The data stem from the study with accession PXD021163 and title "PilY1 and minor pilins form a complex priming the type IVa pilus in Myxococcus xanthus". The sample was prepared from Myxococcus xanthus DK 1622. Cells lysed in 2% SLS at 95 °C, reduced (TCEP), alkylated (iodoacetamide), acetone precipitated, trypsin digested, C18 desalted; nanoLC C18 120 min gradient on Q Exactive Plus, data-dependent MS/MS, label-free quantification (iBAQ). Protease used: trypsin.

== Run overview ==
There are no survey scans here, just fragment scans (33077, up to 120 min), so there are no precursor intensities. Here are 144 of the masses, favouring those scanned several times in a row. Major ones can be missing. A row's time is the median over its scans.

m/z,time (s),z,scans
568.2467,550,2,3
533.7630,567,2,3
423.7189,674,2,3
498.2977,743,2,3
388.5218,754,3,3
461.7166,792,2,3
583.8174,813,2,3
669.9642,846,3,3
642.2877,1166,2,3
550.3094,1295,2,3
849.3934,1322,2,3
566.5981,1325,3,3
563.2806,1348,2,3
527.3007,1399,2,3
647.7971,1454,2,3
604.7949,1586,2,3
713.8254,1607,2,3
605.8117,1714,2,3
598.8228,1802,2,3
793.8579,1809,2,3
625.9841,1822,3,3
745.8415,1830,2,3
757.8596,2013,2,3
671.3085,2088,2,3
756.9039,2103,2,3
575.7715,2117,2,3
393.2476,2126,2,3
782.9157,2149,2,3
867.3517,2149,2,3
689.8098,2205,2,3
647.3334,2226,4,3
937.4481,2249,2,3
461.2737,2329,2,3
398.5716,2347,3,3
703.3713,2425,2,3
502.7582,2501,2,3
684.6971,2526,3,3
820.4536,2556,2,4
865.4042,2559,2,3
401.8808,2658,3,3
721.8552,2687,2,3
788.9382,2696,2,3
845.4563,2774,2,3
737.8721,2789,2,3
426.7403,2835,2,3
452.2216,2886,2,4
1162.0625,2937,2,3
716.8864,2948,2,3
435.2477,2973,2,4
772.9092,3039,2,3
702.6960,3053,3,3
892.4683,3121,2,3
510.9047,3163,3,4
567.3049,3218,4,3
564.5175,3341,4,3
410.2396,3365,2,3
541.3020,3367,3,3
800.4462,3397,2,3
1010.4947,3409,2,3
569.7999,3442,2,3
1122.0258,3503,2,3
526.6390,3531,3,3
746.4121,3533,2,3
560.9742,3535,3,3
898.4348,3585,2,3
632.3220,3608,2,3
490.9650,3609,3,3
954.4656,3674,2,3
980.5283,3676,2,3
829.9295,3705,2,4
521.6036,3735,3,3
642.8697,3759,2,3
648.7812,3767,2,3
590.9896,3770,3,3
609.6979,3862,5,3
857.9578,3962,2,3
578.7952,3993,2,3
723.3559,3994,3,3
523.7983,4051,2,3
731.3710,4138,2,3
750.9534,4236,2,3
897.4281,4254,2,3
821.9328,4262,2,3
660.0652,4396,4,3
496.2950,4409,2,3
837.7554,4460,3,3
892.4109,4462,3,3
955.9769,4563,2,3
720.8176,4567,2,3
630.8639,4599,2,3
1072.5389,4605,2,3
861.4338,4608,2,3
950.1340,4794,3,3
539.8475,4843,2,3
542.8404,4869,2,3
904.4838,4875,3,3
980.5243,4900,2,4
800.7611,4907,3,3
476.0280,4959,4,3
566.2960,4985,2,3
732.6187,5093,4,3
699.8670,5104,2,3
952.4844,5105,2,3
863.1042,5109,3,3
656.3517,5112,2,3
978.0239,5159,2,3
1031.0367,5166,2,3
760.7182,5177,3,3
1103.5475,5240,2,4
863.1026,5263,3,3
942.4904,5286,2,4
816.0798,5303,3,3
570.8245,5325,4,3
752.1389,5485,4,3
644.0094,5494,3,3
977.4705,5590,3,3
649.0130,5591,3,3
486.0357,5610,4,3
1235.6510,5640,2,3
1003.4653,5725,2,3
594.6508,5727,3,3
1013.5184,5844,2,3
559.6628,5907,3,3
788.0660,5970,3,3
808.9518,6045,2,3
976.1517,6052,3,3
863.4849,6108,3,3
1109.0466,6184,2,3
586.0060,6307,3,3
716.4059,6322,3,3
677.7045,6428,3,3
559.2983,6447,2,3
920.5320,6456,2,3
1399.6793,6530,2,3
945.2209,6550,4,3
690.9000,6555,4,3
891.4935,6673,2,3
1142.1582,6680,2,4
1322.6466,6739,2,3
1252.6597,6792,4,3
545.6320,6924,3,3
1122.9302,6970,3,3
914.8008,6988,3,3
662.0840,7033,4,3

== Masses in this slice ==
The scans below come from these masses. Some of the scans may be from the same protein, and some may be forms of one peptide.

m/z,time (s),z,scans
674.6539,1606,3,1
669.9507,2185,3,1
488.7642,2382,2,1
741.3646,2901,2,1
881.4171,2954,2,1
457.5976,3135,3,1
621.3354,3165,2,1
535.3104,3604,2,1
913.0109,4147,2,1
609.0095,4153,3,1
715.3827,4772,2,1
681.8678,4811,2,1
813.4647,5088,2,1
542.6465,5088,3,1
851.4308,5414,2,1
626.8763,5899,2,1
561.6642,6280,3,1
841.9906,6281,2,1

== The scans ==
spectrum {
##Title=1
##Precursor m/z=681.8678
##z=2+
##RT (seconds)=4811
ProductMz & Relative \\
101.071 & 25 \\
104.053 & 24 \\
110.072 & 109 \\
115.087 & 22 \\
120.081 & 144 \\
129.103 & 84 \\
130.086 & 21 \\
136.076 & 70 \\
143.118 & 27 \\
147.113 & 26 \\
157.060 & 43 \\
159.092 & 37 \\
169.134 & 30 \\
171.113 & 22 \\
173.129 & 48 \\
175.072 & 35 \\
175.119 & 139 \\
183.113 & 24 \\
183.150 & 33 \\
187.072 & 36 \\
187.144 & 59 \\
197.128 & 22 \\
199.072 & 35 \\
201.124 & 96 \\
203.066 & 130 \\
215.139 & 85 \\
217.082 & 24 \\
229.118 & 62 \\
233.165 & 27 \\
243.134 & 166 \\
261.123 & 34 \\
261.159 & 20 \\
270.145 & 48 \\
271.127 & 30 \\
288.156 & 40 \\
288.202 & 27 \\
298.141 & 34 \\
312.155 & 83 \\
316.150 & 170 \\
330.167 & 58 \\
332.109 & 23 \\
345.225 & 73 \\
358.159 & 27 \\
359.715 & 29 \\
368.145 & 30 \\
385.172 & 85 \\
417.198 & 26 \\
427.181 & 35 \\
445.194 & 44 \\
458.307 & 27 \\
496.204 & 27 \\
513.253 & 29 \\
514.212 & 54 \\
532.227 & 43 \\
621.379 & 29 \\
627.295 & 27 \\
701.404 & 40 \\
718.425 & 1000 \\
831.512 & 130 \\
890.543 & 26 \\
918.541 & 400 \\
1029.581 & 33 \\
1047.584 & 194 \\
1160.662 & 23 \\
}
Potential peptides:
1) SDLESLPYLGLR	firm, 99%
Peak labels:
718.425 → y6
918.541 → y8
1047.584 → y9
316.150 → b3
243.134 → int. LE
175.119 → y1
831.512 → y7
203.066 → b2
201.124 → int. SL
215.139 → int. LE-28
312.155 → int. LES-18
345.225 → y3
136.076 → Imm-Y
229.118 → int. DL
330.167 → int. LES
514.212 → b5-18
173.129 → int. SL-28
445.194 → b4
532.227 → b5
288.156 → a3
701.404 → y6-17
175.072 → a2
427.181 → b4-18
199.072 → int. ES-18
261.123 → int. PY
298.141 → b3-18
1029.581 → y9-18
621.379 → y5
359.715 → y6^2
143.118 → int. LG-28
288.202 → y2
458.307 → y4
627.295 → b6-18
358.159 → int. DLE
417.198 → a4
183.113 → int. SL-18
217.082 → int. ES
1160.662 → y10
171.113 → int. LG

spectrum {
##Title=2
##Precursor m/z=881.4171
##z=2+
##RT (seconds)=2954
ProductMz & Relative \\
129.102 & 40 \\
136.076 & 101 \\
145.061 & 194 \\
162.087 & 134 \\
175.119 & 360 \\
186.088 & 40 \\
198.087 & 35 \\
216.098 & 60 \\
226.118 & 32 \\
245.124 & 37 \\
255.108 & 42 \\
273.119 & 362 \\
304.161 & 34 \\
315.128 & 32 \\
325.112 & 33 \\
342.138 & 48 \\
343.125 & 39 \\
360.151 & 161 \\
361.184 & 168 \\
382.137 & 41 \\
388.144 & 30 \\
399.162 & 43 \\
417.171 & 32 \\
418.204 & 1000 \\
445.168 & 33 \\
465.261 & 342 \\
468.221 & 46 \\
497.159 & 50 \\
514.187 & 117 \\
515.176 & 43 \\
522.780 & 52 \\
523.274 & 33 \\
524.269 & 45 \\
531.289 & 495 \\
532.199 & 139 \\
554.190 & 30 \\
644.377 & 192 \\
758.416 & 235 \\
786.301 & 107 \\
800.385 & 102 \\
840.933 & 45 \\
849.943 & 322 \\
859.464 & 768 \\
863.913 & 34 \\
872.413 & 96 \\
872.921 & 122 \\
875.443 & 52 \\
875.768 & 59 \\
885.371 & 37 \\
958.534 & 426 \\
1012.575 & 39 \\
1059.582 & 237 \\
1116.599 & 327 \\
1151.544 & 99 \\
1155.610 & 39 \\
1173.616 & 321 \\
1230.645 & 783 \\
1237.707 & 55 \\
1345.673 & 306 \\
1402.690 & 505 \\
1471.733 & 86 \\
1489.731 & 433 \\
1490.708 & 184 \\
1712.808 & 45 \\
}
Potential peptides:
1) SGQSGDGGGTVTNLLGGER	good, 90%
Peak labels:
418.204 → y4
1230.645 → y13
859.464 → y8
1402.690 → y15
531.289 → y5
1489.731 → y16
958.534 → y9
273.119 → b3
175.119 → y1
1116.599 → y11
1173.616 → y12
1345.673 → y14
1059.582 → y10
758.416 → y7
145.061 → b2
644.377 → y6
361.184 → y3
360.151 → b4
532.199 → b6
872.921 → precursor-18^2 M+1
514.187 → b6-18
786.301 → b10-18
800.385 → y17-18^2
872.413 → precursor-18^2
216.098 → int. QS
342.138 → b4-18
515.176 → b6-17
399.162 → b5-18
255.108 → b3-18
186.088 → int. GQ
1155.610 → y12-18
343.125 → b4-17
245.124 → a3
885.371 → b11-18
198.087 → int. QS-18
304.161 → y2
417.171 → b5
388.144 → int. QSGD

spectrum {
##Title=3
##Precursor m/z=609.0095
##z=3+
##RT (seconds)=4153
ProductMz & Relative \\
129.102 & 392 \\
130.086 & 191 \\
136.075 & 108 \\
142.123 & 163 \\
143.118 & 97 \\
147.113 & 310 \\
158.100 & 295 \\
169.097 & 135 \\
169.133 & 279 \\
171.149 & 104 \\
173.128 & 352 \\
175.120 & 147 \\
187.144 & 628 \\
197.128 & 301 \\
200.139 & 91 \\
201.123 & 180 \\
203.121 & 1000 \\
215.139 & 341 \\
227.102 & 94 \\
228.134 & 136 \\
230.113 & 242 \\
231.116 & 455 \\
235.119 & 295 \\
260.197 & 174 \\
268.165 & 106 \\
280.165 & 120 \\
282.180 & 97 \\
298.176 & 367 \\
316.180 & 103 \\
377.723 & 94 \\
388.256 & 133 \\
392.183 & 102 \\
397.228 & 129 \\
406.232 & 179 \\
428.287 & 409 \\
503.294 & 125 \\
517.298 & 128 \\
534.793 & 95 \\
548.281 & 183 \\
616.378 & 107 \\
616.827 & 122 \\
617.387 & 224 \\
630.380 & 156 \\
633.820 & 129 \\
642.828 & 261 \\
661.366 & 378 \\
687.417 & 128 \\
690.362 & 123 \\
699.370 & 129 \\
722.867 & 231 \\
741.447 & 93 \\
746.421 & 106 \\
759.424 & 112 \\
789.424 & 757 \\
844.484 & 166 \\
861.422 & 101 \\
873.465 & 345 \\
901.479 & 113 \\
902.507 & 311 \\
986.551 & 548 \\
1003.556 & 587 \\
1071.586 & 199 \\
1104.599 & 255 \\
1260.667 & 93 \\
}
Potential peptides:
1) HPVAVLHGLC(cam)AELPALK	firm, 99%
Peak labels:
428.287 → y4
129.102 → y1-18
661.366 → y12^2
147.113 → y1
235.119 → b2
642.828 → b12^2
1071.586 → y10
130.086 → y1-17
406.232 → b8^2
260.197 → y2
844.484 → y16^2
397.228 → b8-18^2
699.370 → b13^2
633.820 → b12-18^2
690.362 → b13-18^2
901.479 → y8
268.165 → int. PVA
746.421 → y14^2
316.180 → b3-18
282.180 → int. LPA
377.723 → b7^2
741.447 → y7

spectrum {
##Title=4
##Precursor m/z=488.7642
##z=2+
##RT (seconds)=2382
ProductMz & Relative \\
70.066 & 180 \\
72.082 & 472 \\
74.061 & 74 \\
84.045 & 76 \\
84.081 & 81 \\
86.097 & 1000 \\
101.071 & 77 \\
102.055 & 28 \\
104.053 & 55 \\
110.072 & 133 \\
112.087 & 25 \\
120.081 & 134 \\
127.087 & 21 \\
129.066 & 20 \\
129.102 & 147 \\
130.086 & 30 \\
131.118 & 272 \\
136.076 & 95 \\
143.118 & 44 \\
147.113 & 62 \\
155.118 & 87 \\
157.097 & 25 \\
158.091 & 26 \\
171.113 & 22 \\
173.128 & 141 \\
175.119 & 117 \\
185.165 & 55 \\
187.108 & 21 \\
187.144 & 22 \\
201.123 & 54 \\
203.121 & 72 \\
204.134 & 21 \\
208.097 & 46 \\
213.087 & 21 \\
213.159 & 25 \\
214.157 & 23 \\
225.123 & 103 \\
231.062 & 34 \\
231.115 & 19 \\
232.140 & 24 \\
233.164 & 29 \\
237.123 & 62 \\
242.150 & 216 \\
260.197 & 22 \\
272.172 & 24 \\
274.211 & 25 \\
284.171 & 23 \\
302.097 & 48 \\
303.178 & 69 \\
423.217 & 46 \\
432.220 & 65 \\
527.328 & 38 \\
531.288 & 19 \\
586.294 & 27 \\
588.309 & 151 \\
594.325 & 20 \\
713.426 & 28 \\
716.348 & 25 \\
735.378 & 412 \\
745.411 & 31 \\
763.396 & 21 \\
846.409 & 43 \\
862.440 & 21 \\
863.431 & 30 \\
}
Potential peptides:
1) LQFGVEAGR	firm, 99%
Peak labels:
86.097 → Imm-L/I
72.082 → Imm-V
735.378 → y7
242.150 → b2
588.309 → y6
129.102 → int. GV-28
120.081 → Imm-F
175.119 → y1
225.123 → b2-17
101.071 → Imm-Q
84.045 → Imm-E-18
303.178 → y3
432.220 → y4
423.217 → y8-18^2
846.409 → y8-17
863.431 → y8
102.055 → Imm-E
158.091 → y1-17
112.087 → Imm-R-17
157.097 → int. GV
232.140 → y2
214.157 → a2
129.066 → int. AG
531.288 → y5

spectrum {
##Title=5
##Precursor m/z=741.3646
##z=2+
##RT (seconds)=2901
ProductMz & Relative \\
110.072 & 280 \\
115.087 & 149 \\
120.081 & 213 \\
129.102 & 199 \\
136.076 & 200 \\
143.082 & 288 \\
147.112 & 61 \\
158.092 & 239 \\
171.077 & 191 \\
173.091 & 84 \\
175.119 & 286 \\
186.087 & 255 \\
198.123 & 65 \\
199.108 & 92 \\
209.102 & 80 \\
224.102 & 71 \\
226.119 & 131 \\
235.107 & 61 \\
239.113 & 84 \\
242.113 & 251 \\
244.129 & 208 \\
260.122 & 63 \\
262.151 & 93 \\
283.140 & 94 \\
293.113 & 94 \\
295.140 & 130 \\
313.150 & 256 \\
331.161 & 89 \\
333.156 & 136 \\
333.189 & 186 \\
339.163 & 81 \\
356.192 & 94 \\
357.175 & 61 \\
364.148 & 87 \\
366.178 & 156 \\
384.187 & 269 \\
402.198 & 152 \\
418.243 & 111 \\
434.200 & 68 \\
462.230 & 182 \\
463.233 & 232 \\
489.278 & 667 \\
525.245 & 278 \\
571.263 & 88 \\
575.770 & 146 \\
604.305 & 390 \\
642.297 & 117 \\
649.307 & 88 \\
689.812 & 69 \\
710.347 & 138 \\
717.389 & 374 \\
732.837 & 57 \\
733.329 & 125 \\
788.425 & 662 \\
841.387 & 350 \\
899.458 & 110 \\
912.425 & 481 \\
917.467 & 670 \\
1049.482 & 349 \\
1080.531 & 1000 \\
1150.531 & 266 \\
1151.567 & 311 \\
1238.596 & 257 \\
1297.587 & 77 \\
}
Potential peptides:
1) AATSAYEALDGVASR	firm, 99%
Peak labels:
1080.531 → y10
917.467 → y9
489.278 → y5
788.425 → y8
604.305 → y6
717.389 → y7
1151.567 → y11
143.082 → b2
175.119 → y1
384.187 → b5-18
1238.596 → y12
313.150 → b4-18
242.113 → int. ATS-18
158.092 → y1-17
244.129 → b3
136.076 → Imm-Y
333.189 → y3
402.198 → b5
115.087 → a2
226.119 → b3-18
899.458 → y9-18
293.113 → int. YE
262.151 → y2
331.161 → b4
364.148 → int. AYE
173.091 → int. AT
260.122 → int. ATS
235.107 → int. AY
357.175 → int. ALDG
Probably mixed in: NAFTHAMYEAATR, 2+, precursor 741.84. Ions: b2 186.087, b3 333.156, y4 418.243, b4 434.200, b5 571.263, b6 642.297, y6 710.347, y7 841.387, y8 912.425, y9 1049.482, y10 1150.531

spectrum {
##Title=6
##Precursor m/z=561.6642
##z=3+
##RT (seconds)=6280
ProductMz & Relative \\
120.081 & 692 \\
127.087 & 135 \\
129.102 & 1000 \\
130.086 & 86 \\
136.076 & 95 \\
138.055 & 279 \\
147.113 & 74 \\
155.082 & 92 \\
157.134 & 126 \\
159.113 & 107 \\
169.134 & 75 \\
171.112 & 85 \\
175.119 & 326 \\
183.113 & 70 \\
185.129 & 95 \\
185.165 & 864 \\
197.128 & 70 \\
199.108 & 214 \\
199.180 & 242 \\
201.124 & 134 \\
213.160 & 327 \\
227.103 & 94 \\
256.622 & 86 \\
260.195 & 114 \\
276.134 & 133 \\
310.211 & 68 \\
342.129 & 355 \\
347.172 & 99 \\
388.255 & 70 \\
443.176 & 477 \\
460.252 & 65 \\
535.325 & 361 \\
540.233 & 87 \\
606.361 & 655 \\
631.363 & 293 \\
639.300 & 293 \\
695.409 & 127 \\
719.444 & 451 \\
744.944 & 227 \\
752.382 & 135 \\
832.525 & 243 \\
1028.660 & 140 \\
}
Potential peptides:
1) LVPEDTPVLLAFQLK	firm, 99%
Peak labels:
129.102 → y1-18
185.165 → a2
120.081 → Imm-F
606.361 → y5
443.176 → int. PEDT
719.444 → y6
535.325 → y4
342.129 → int. PED
213.160 → b2
639.300 → int. PEDTPV
832.525 → y7
199.108 → int. TP
1028.660 → y9
752.382 → b7
276.134 → int. FQ
157.134 → int. LA-28
260.195 → y2
347.172 → int. AFQ
185.129 → int. LA
227.103 → int. PE
540.233 → int. PEDTP
130.086 → y1-17
171.112 → int. TP-28
169.134 → int. VP-28
147.113 → y1
197.128 → int. VP
388.255 → y3
310.211 → b3
460.252 → int. LAFQ

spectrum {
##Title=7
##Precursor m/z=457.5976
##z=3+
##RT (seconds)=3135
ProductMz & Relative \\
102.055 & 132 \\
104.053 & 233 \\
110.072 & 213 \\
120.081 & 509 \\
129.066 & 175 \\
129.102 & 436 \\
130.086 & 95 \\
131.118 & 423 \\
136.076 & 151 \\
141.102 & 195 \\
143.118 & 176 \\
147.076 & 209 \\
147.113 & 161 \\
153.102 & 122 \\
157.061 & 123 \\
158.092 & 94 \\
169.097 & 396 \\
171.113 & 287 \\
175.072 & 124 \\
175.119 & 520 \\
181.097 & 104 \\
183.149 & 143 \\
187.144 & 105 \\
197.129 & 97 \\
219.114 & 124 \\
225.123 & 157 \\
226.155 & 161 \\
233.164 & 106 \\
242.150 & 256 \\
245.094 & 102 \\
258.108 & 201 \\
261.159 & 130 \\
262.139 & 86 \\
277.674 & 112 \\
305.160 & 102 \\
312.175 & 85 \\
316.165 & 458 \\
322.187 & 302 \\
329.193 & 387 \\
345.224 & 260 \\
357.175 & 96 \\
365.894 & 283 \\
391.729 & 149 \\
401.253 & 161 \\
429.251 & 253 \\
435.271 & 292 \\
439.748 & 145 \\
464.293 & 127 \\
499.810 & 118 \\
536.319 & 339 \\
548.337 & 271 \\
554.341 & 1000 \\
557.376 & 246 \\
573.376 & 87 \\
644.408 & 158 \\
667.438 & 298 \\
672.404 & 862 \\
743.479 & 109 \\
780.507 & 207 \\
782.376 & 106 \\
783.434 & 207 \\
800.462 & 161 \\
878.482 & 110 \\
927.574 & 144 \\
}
Potential peptides:
1) SSTPAFILPKPGR	firm, 99%
Peak labels:
554.341 → y5
175.119 → y1
120.081 → Imm-F
316.165 → int. PAF
329.193 → y3
365.894 → y10^3
548.337 → y10^2
429.251 → int. PAFI
147.076 → a2
780.507 → y7
258.108 → b3-18
927.574 → y8
464.293 → y8^2
175.072 → b2
157.061 → b2-18
499.810 → y9^2
277.674 → y5^2
158.092 → y1-17
Probably mixed in: LQDVLGLR, 2+, precursor 457.28. Ions: b2 242.150, y3 345.224, b3 357.175, y5 557.376, y6 672.404, y7 800.462

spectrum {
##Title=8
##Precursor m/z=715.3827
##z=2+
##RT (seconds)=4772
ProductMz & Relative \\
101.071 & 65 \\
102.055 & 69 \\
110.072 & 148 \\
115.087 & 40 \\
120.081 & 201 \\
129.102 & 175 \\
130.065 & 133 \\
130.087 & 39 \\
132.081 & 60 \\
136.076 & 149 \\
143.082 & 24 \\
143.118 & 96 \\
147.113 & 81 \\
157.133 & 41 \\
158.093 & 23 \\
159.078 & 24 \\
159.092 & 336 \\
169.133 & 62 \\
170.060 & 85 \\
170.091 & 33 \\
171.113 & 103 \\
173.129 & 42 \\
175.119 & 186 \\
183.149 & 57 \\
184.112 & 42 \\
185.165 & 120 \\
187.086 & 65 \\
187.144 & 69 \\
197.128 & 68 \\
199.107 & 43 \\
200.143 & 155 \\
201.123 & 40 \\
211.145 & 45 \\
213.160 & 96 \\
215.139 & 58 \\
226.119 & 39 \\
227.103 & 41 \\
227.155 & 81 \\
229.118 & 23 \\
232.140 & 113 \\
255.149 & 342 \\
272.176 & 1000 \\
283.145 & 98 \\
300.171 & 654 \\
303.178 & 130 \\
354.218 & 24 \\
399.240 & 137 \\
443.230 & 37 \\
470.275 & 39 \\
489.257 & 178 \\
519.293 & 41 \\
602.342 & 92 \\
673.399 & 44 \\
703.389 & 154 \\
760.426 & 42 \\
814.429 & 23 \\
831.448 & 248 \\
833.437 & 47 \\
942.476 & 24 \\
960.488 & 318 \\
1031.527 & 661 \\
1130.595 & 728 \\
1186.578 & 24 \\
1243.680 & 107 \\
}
Potential peptides:
1) WLVAEQTLWAGR	firm, 99%
Peak labels:
272.176 → a2
1130.595 → y10
1031.527 → y9
300.171 → b2
159.092 → Imm-W
960.488 → y8
831.448 → y7
175.119 → y1
489.257 → y4
703.389 → y6
399.240 → b3
303.178 → y3
185.165 → int. LV-28
232.140 → y2
1243.680 → y11
171.113 → int. VA
143.118 → int. VA-28
213.160 → int. LV
602.342 → y5
187.144 → int. TL-28
102.055 → Imm-E
197.128 → int. TL-18
101.071 → Imm-Q
215.139 → int. TL
470.275 → b4
942.476 → y8-18
814.429 → y7-17
158.093 → y1-17

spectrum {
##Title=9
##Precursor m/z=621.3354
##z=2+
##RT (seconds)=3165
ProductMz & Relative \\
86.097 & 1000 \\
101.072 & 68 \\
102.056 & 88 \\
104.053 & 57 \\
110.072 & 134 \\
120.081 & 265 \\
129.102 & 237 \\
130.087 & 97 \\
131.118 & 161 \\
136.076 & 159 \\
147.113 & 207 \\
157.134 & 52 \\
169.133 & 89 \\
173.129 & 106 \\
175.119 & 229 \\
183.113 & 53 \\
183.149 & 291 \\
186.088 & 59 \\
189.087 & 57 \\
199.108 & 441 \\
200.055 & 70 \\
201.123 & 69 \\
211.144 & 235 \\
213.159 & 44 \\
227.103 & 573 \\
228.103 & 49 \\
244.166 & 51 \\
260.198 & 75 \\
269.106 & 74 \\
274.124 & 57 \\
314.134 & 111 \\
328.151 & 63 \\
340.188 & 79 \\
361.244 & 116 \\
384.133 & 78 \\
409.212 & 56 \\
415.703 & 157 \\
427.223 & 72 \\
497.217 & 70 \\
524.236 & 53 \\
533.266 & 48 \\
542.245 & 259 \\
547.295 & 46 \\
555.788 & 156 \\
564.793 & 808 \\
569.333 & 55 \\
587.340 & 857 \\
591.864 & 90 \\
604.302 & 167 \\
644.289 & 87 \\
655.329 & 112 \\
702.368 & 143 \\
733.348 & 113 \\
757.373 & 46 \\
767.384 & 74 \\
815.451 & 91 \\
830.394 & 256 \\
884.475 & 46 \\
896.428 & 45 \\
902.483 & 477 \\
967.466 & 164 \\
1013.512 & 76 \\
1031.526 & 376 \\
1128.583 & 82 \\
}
Potential peptides:
1) LPESLDPETLK	firm, 99%
Peak labels:
86.097 → Imm-L/I
587.340 → y5
564.793 → y10^2
227.103 → int. PE
902.483 → y8
199.108 → int. PE-28
1031.526 → y9
183.149 → a2
542.245 → int. PESLD
129.102 → y1-18
211.144 → b2
147.113 → y1
555.788 → y10-18^2
702.368 → y6
361.244 → y3
655.329 → b6
314.134 → int. PES
173.129 → int. SL-28
130.087 → y1-17
815.451 → y7
102.056 → Imm-E
1128.583 → y10
340.188 → b3
1013.512 → y9-18
260.198 → y2
427.223 → b4
201.123 → int. SL
328.151 → int. PET
409.212 → b4-18
569.333 → y5-18
183.113 → int. SL-18
884.475 → y8-18

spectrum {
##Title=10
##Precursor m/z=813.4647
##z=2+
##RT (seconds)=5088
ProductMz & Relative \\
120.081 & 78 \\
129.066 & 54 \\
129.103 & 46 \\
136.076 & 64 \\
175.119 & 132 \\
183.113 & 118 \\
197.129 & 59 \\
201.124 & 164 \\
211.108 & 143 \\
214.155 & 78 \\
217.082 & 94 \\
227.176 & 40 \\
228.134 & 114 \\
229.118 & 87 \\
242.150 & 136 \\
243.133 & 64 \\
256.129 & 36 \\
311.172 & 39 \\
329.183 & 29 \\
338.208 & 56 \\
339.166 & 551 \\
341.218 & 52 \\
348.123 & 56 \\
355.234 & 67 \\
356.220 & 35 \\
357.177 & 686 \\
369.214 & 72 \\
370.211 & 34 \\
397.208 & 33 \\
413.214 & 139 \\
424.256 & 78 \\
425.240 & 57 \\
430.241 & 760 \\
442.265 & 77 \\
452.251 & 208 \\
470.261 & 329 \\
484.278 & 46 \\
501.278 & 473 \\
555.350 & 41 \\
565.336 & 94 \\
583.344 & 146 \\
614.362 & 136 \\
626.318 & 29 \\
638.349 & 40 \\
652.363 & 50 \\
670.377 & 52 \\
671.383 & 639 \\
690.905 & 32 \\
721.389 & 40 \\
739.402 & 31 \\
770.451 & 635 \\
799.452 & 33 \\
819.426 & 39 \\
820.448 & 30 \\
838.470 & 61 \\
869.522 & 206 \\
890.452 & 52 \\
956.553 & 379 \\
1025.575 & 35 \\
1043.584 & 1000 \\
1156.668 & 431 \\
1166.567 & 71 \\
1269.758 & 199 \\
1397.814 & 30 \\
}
Potential peptides:
1) EVQLLSSVVGLAPGTR	firm, 99%
Peak labels:
1043.584 → y11
430.241 → y4
357.177 → b3
671.383 → y7
770.451 → y8
339.166 → b3-18
501.278 → y5
1156.668 → y12
956.553 → y10
470.261 → b4
452.251 → b4-18
869.522 → y9
1269.758 → y13
201.124 → a2
583.344 → b5
211.108 → b2-18
413.214 → y4-17
614.362 → y6
242.150 → int. QL
175.119 → y1
228.134 → int. VQ
565.336 → b5-18
229.118 → b2
214.155 → int. QL-28
442.265 → a4
355.234 → int. QLL
838.470 → b8-18
670.377 → b6
341.218 → int. VQL
652.363 → b6-18
555.350 → a5
227.176 → int. LL
256.129 → int. PGT
1025.575 → y11-18
739.402 → b7-18
1397.814 → y14
329.183 → a3

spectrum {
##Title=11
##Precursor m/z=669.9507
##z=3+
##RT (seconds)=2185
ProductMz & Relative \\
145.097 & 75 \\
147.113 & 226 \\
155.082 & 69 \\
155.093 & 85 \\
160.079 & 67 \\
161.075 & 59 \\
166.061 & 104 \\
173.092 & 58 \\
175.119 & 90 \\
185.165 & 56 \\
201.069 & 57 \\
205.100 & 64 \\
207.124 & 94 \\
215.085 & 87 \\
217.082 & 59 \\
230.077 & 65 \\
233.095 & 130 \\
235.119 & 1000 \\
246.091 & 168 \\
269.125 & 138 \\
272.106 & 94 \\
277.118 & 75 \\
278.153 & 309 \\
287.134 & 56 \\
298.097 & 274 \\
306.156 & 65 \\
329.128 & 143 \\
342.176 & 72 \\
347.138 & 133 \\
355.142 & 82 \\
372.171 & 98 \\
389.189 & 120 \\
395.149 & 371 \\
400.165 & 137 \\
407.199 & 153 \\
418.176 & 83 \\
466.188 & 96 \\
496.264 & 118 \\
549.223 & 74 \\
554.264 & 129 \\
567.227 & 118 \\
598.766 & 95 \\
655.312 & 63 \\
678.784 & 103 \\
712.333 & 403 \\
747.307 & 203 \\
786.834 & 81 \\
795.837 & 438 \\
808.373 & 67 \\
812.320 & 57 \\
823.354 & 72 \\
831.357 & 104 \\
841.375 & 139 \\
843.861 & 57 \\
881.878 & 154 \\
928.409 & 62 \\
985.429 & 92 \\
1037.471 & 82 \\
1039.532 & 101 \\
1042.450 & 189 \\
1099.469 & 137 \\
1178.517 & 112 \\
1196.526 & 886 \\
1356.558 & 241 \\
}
Potential peptides:
1) GGMTAPHC(cam)PGGGSEGTFEMK	firm, 99%
Peak labels:
235.119 → int. PH
1196.526 → y12
795.837 → y15^2
712.333 → y6
395.149 → int. PHC(cam)
278.153 → y2
298.097 → int. HC(cam)
1356.558 → y13
147.113 → y1
747.307 → y14^2
1042.450 → y10
246.091 → b3
881.878 → y17^2
407.199 → y3
329.128 → b4-18
841.375 → y7
269.125 → y4-17^2
1099.469 → y11
400.165 → b5-18
347.138 → b4
233.095 → int. MT
554.264 → y4
389.189 → y3-18
1178.517 → y12-18
831.357 → y16^2
678.784 → y13^2
466.188 → int. APHC(cam)
598.766 → y12^2
207.124 → int. PH-28
985.429 → y9
215.085 → int. MT-18
418.176 → b5
786.834 → y15-18^2
277.118 → int. FE
145.097 → int. TA-28
549.223 → int. PHC(cam)PG
155.082 → int. PG
306.156 → int. APH
205.100 → int. MT-28
655.312 → y5
928.409 → y8
217.082 → int. SE
173.092 → int. TA
812.320 → b8

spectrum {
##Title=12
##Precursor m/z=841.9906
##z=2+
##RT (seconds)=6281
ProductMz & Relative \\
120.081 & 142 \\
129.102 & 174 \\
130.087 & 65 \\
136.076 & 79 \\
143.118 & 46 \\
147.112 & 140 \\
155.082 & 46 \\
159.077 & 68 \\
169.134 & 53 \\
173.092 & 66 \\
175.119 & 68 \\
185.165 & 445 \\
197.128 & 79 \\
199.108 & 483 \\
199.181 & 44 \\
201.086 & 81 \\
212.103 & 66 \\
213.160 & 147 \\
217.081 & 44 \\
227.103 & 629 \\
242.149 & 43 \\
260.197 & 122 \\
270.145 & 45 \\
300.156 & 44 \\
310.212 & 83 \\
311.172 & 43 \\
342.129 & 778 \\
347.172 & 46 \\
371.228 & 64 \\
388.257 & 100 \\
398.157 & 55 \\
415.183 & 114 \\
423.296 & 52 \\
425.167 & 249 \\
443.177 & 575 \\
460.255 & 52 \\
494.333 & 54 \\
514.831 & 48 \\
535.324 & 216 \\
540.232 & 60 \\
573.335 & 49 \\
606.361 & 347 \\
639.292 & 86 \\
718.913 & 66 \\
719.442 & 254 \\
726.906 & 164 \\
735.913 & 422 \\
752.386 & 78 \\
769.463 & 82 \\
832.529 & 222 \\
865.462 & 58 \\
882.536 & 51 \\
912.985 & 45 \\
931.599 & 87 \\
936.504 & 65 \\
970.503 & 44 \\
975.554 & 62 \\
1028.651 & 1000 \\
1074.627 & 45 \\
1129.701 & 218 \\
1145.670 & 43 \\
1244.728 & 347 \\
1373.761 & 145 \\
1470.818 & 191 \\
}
The same neutral mass as scan 6, in a different charge state and at about the same time. The peaks in common include scan 6's y1, y2, y3, y4, y5, y6, y7 and y9.
Potential peptides:
1) LVPEDTPVLLAFQLK	firm, 99%
Peak labels:
1028.651 → y9
342.129 → int. PED
227.103 → int. PE
443.177 → int. PEDT
199.108 → int. TP
185.165 → a2
735.913 → y13^2
1244.728 → y11
606.361 → y5
719.442 → y6
832.529 → y7
1129.701 → y10
535.324 → y4
1470.818 → y13
129.102 → y1-18
726.906 → y13-18^2
213.160 → b2
1373.761 → y12
120.081 → Imm-F
147.112 → y1
260.197 → y2
388.257 → y3
931.599 → y8
310.212 → b3
197.128 → int. VP
752.386 → b7
130.087 → y1-17
371.228 → y3-17
540.232 → int. PEDTP
494.333 → int. PVLLA
169.134 → int. VP-28
423.296 → int. PVLL
460.255 → int. LAFQ
514.831 → y9^2
347.172 → int. AFQ
217.081 → int. DT
242.149 → int. QL

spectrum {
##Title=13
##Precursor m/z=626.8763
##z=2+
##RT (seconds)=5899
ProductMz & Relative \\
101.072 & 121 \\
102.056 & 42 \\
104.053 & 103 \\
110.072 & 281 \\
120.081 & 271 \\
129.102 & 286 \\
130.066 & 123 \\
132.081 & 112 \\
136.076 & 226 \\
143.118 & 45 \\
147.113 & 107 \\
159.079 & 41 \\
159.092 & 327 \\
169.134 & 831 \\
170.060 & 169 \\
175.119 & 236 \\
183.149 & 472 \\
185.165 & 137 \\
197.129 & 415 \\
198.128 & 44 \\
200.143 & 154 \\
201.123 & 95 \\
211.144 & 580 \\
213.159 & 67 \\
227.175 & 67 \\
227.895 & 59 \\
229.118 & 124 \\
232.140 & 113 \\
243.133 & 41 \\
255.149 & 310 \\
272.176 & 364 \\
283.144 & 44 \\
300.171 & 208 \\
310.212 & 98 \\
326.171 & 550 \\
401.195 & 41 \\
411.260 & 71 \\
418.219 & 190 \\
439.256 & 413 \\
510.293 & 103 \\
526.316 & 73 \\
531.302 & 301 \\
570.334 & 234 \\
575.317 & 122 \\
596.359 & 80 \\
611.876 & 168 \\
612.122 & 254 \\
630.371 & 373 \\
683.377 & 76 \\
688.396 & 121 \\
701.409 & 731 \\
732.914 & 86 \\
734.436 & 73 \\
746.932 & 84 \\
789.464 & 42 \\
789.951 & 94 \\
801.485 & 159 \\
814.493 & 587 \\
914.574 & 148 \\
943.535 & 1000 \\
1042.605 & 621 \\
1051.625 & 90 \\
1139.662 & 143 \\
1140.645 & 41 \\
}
Potential peptides:
1) LPVELAVLWGR	firm, 99%
Peak labels:
943.535 → y8
169.134 → int. PV-28
701.409 → y6
1042.605 → y9
814.493 → y7
211.144 → b2
326.171 → int. PVE
183.149 → a2
197.129 → int. PV
439.256 → b4
630.371 → y5
159.092 → Imm-W
531.302 → y4
175.119 → y1
570.334 → y10^2
418.219 → y3
1139.662 → y10
185.165 → int. VL-28
229.118 → int. VE
232.140 → y2
510.293 → int. PVELA
310.212 → b3
201.123 → int. VE-28
411.260 → a4
213.159 → int. VL
102.056 → Imm-E
243.133 → int. EL
401.195 → y3-17
Probably mixed in: WLLVGEQHLLLSELAR, 3+, precursor 626.36. Ions: b2 300.171, y5 575.317, y6 688.396, y7 801.485, y9 1051.625

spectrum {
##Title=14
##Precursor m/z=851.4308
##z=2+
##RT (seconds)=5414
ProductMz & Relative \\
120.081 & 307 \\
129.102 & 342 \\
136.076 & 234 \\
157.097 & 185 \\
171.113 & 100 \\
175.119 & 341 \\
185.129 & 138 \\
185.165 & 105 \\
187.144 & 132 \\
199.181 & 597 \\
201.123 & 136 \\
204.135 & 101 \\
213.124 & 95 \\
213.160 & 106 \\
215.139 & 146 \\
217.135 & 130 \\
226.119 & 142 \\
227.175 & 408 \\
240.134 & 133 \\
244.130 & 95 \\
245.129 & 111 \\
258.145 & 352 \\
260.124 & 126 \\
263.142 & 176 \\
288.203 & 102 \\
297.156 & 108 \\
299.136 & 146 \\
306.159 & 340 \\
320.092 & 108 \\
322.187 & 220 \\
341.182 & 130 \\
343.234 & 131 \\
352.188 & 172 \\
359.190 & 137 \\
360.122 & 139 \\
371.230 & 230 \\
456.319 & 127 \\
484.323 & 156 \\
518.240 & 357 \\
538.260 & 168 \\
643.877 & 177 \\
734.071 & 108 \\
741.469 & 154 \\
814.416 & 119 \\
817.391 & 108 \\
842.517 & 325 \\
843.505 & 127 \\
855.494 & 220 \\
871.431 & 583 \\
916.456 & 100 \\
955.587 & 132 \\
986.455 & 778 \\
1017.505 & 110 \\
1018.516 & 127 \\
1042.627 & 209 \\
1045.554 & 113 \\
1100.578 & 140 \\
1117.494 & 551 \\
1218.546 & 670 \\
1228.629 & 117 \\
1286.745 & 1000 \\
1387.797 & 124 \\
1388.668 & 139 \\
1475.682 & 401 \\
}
Potential peptides:
1) LLSGLTMDGYLSEFR	firm, 99%
Peak labels:
986.455 → y8
1218.546 → y10
199.181 → a2
871.431 → y7
1117.494 → y9
227.175 → b2
1475.682 → y13
258.145 → int. LSG
175.119 → y1
120.081 → Imm-F
136.076 → Imm-Y
371.230 → b4
322.187 → y2
538.260 → y4
215.139 → int. LT
1388.668 → y12
359.190 → int. SGLT
201.123 → int. LS
240.134 → int. LSG-18
187.144 → int. LT-28
343.234 → a4
814.416 → y6
171.113 → int. GL
Probably mixed in: GVSATPFSLTGSLPLVR, 2+, precursor 851.48. Ions: b2 157.097, b3 244.130, y4 484.323, y9 955.587, b11 1018.516, y10 1042.627, y12 1286.745, y13 1387.797

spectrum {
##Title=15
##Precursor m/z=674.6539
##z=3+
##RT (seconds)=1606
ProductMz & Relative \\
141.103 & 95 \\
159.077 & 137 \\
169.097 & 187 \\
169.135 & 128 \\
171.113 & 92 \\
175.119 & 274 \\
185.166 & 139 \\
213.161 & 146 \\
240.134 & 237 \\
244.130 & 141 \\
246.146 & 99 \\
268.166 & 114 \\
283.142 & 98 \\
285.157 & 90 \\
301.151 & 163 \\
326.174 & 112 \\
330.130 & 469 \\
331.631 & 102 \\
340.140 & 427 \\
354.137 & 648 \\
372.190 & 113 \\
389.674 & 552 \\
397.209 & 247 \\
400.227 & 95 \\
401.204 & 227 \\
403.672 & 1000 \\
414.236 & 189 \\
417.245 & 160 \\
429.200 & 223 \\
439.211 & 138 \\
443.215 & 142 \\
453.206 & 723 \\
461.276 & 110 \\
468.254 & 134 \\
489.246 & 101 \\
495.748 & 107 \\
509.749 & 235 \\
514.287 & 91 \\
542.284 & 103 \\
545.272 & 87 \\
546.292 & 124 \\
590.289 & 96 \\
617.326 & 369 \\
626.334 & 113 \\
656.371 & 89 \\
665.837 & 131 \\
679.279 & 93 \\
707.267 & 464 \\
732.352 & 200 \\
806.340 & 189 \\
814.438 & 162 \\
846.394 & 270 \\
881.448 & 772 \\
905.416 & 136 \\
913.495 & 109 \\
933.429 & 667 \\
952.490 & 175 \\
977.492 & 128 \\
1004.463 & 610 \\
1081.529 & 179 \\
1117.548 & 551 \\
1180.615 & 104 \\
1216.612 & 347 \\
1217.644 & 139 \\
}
Potential peptides:
1) GTHC(cam)NHVVLASNDAELER	firm, 99%
Peak labels:
403.672 → b7^2
453.206 → b8^2
933.429 → y8
354.137 → b6^2
1004.463 → y9
1117.548 → y10
707.267 → b6
617.326 → y5
1216.612 → y11
175.119 → y1
846.394 → y7
509.749 → b9^2
429.200 → int. DAEL
732.352 → y6
806.340 → b7
417.245 → y3
213.161 → int. VL
443.215 → int. AELE
185.166 → int. VL-28
159.077 → b2
546.292 → y4
545.272 → b10^2

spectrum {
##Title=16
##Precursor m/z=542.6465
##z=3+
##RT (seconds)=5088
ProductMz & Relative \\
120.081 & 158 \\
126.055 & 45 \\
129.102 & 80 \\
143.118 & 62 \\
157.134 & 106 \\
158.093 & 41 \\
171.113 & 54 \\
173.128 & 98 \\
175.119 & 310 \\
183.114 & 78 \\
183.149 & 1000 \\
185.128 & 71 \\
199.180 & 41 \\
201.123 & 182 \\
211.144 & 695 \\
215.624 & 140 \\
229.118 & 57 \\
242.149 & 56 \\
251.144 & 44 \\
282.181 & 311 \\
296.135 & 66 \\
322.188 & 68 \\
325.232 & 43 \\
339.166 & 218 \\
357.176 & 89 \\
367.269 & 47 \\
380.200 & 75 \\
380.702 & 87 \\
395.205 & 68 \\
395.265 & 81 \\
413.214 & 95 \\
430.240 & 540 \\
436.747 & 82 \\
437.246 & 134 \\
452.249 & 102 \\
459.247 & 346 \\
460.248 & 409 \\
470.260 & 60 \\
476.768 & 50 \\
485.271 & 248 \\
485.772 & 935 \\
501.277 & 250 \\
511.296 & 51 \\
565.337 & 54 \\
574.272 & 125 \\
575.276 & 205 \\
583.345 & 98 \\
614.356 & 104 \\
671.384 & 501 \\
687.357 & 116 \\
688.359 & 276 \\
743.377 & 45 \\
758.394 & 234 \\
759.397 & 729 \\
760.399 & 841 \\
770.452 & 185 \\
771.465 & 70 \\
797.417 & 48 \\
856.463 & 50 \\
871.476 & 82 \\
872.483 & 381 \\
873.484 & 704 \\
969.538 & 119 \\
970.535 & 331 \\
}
The same neutral mass as scan 10, at another charge and at about the same time. Recurring here: scan 10's b4, b5, y1, y4, y5, y6, y7 and y8.
Potential peptides:
1) EVQLLSSVVGLAPGTR	firm, 99%
Peak labels:
430.240 → y4
671.384 → y7
282.181 → int. LAP
175.119 → y1
501.277 → y5
339.166 → b3-18
770.452 → y8
201.123 → a2
215.624 → y4^2
614.356 → y6
452.249 → b4-18
583.345 → b5
413.214 → y4-17
357.176 → b3
470.260 → b4
229.118 → b2
242.149 → int. GLA
565.337 → b5-18
251.144 → y5^2
158.093 → y1-17

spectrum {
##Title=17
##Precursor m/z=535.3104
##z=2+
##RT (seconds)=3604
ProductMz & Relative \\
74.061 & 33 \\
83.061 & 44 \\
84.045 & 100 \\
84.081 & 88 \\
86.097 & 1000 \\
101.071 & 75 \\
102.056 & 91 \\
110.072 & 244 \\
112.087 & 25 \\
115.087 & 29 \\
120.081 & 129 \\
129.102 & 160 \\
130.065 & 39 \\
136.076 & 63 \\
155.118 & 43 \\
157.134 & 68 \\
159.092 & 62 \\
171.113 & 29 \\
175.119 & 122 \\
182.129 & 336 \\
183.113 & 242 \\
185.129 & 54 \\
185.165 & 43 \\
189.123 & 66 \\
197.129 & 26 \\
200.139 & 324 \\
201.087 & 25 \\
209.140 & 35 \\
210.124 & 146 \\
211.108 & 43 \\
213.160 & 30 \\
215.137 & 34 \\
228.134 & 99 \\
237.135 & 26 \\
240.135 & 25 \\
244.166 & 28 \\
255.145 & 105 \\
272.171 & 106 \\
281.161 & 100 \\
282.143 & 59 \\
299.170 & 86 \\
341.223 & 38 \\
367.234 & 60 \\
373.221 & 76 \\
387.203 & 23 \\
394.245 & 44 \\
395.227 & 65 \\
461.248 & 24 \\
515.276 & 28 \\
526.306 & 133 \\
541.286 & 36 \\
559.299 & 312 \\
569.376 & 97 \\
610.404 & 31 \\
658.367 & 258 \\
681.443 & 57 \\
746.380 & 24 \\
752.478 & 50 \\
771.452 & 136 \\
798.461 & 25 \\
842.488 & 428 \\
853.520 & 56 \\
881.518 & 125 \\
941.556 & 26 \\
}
Potential peptides:
1) QVALVWTPR	firm, 99%
Peak labels:
86.097 → Imm-L/I
842.488 → y7
200.139 → a2
559.299 → y4
658.367 → y5
210.124 → b2-18
771.452 → y6
526.306 → precursor-18^2
175.119 → y1
272.171 → y2
255.145 → y2-17
84.045 → Imm-Q-17
281.161 → b3-18
228.134 → b2
299.170 → b3
373.221 → y3
101.071 → a1
157.134 → int. AL-28
395.227 → b4-17
159.092 → Imm-W
282.143 → b3-17
185.129 → int. AL
394.245 → b4-18
185.165 → int. LV-28
211.108 → b2-17
541.286 → y4-18
74.061 → Imm-T
213.160 → int. LV
171.113 → int. VA
941.556 → y8
112.087 → Imm-R-17
387.203 → int. VWT

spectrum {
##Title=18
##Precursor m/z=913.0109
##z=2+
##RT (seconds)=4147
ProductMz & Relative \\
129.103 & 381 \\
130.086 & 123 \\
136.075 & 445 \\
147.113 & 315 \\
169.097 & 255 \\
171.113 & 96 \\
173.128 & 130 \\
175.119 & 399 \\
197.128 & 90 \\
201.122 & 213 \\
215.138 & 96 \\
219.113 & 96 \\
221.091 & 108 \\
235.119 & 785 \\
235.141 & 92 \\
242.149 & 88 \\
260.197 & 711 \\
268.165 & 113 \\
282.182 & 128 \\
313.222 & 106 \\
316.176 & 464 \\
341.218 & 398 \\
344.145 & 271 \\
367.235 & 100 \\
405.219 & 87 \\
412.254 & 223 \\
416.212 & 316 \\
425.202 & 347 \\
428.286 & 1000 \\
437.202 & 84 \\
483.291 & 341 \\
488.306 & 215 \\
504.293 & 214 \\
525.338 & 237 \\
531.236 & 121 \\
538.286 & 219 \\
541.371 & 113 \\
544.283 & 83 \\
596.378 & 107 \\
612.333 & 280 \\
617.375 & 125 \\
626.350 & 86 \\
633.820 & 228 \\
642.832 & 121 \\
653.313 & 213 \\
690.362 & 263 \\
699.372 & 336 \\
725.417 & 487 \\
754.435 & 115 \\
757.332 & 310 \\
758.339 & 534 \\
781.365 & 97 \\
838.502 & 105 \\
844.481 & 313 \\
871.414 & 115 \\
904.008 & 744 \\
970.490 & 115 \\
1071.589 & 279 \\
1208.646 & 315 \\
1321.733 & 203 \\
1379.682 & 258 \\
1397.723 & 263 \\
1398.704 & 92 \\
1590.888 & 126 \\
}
Same neutral mass as scan 3, at another charge and at about the same time. The peaks in common include that scan's b2, b12^2, b13^2, y1, y2, y4, y10 and y16^2.
Potential peptides:
1) HPVAVLHGLC(cam)AELPALK	firm, 99%
Peak labels:
428.286 → y4
235.119 → b2
904.008 → precursor-18^2
260.197 → y2
316.176 → b3-18
129.103 → y1-18
699.372 → b13^2
1208.646 → y11
147.113 → y1
844.481 → y16^2
1071.589 → y10
1397.723 → b13
690.362 → b13-18^2
169.097 → int. PA
633.820 → b12-18^2
504.293 → b5
1321.733 → y12
282.182 → int. LPA
1590.888 → y15
617.375 → b6
130.086 → y1-17
642.832 → b12^2
754.435 → b7
268.165 → int. PVA
541.371 → y5
313.222 → y3-18
367.235 → int. PVAV
171.113 → int. VA
197.128 → int. PV

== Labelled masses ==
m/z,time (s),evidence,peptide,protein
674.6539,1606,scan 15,GTHC(cam)NHVVLASNDAELER,Uncharacterized protein (Q1DES1)
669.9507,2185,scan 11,GGMTAPHC(cam)PGGGSEGTFEMK,Uncharacterized protein (Q1DES1)
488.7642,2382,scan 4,LQFGVEAGR,Uncharacterized protein (Q1DES1)
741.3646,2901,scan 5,AATSAYEALDGVASR,Uncharacterized protein (Q1DES1)
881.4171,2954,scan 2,SGQSGDGGGTVTNLLGGER,Uncharacterized protein (Q1DES1)
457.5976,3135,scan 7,SSTPAFILPKPGR,Uncharacterized protein (Q1DES1)
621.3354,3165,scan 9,LPESLDPETLK,Uncharacterized protein (Q1DES1)
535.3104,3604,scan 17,QVALVWTPR,Uncharacterized protein (Q1DES1)
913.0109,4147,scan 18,HPVAVLHGLC(cam)AELPALK,Uncharacterized protein (Q1DES1)
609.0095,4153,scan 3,HPVAVLHGLC(cam)AELPALK,Uncharacterized protein (Q1DES1)
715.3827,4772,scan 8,WLVAEQTLWAGR,Uncharacterized protein (Q1DES1)
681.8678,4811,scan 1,SDLESLPYLGLR,Uncharacterized protein (Q1DES1)
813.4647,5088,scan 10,EVQLLSSVVGLAPGTR,Uncharacterized protein (Q1DES1)
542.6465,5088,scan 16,EVQLLSSVVGLAPGTR,Uncharacterized protein (Q1DES1)
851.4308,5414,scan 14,LLSGLTMDGYLSEFR,Uncharacterized protein (Q1DES1)
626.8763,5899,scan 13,LPVELAVLWGR,Uncharacterized protein (Q1DES1)
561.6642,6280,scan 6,LVPEDTPVLLAFQLK,Uncharacterized protein (Q1DES1)
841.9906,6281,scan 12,LVPEDTPVLLAFQLK,Uncharacterized protein (Q1DES1)

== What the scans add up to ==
- Scans 1, 2, 3, 4, 5, 6, 7, 8, 9, 10, 11, 12, 13, 14, 15, 16, 17 and 18: 15 peptides of Uncharacterized protein (MXAN_0584, Q1DES1). These scans cover residues 56-74, 185-232, 234-245, 255-271, 290-314, 343-368, 384-392, 397-407, 428-445, 483-497 and 517-528 of its 543 residues.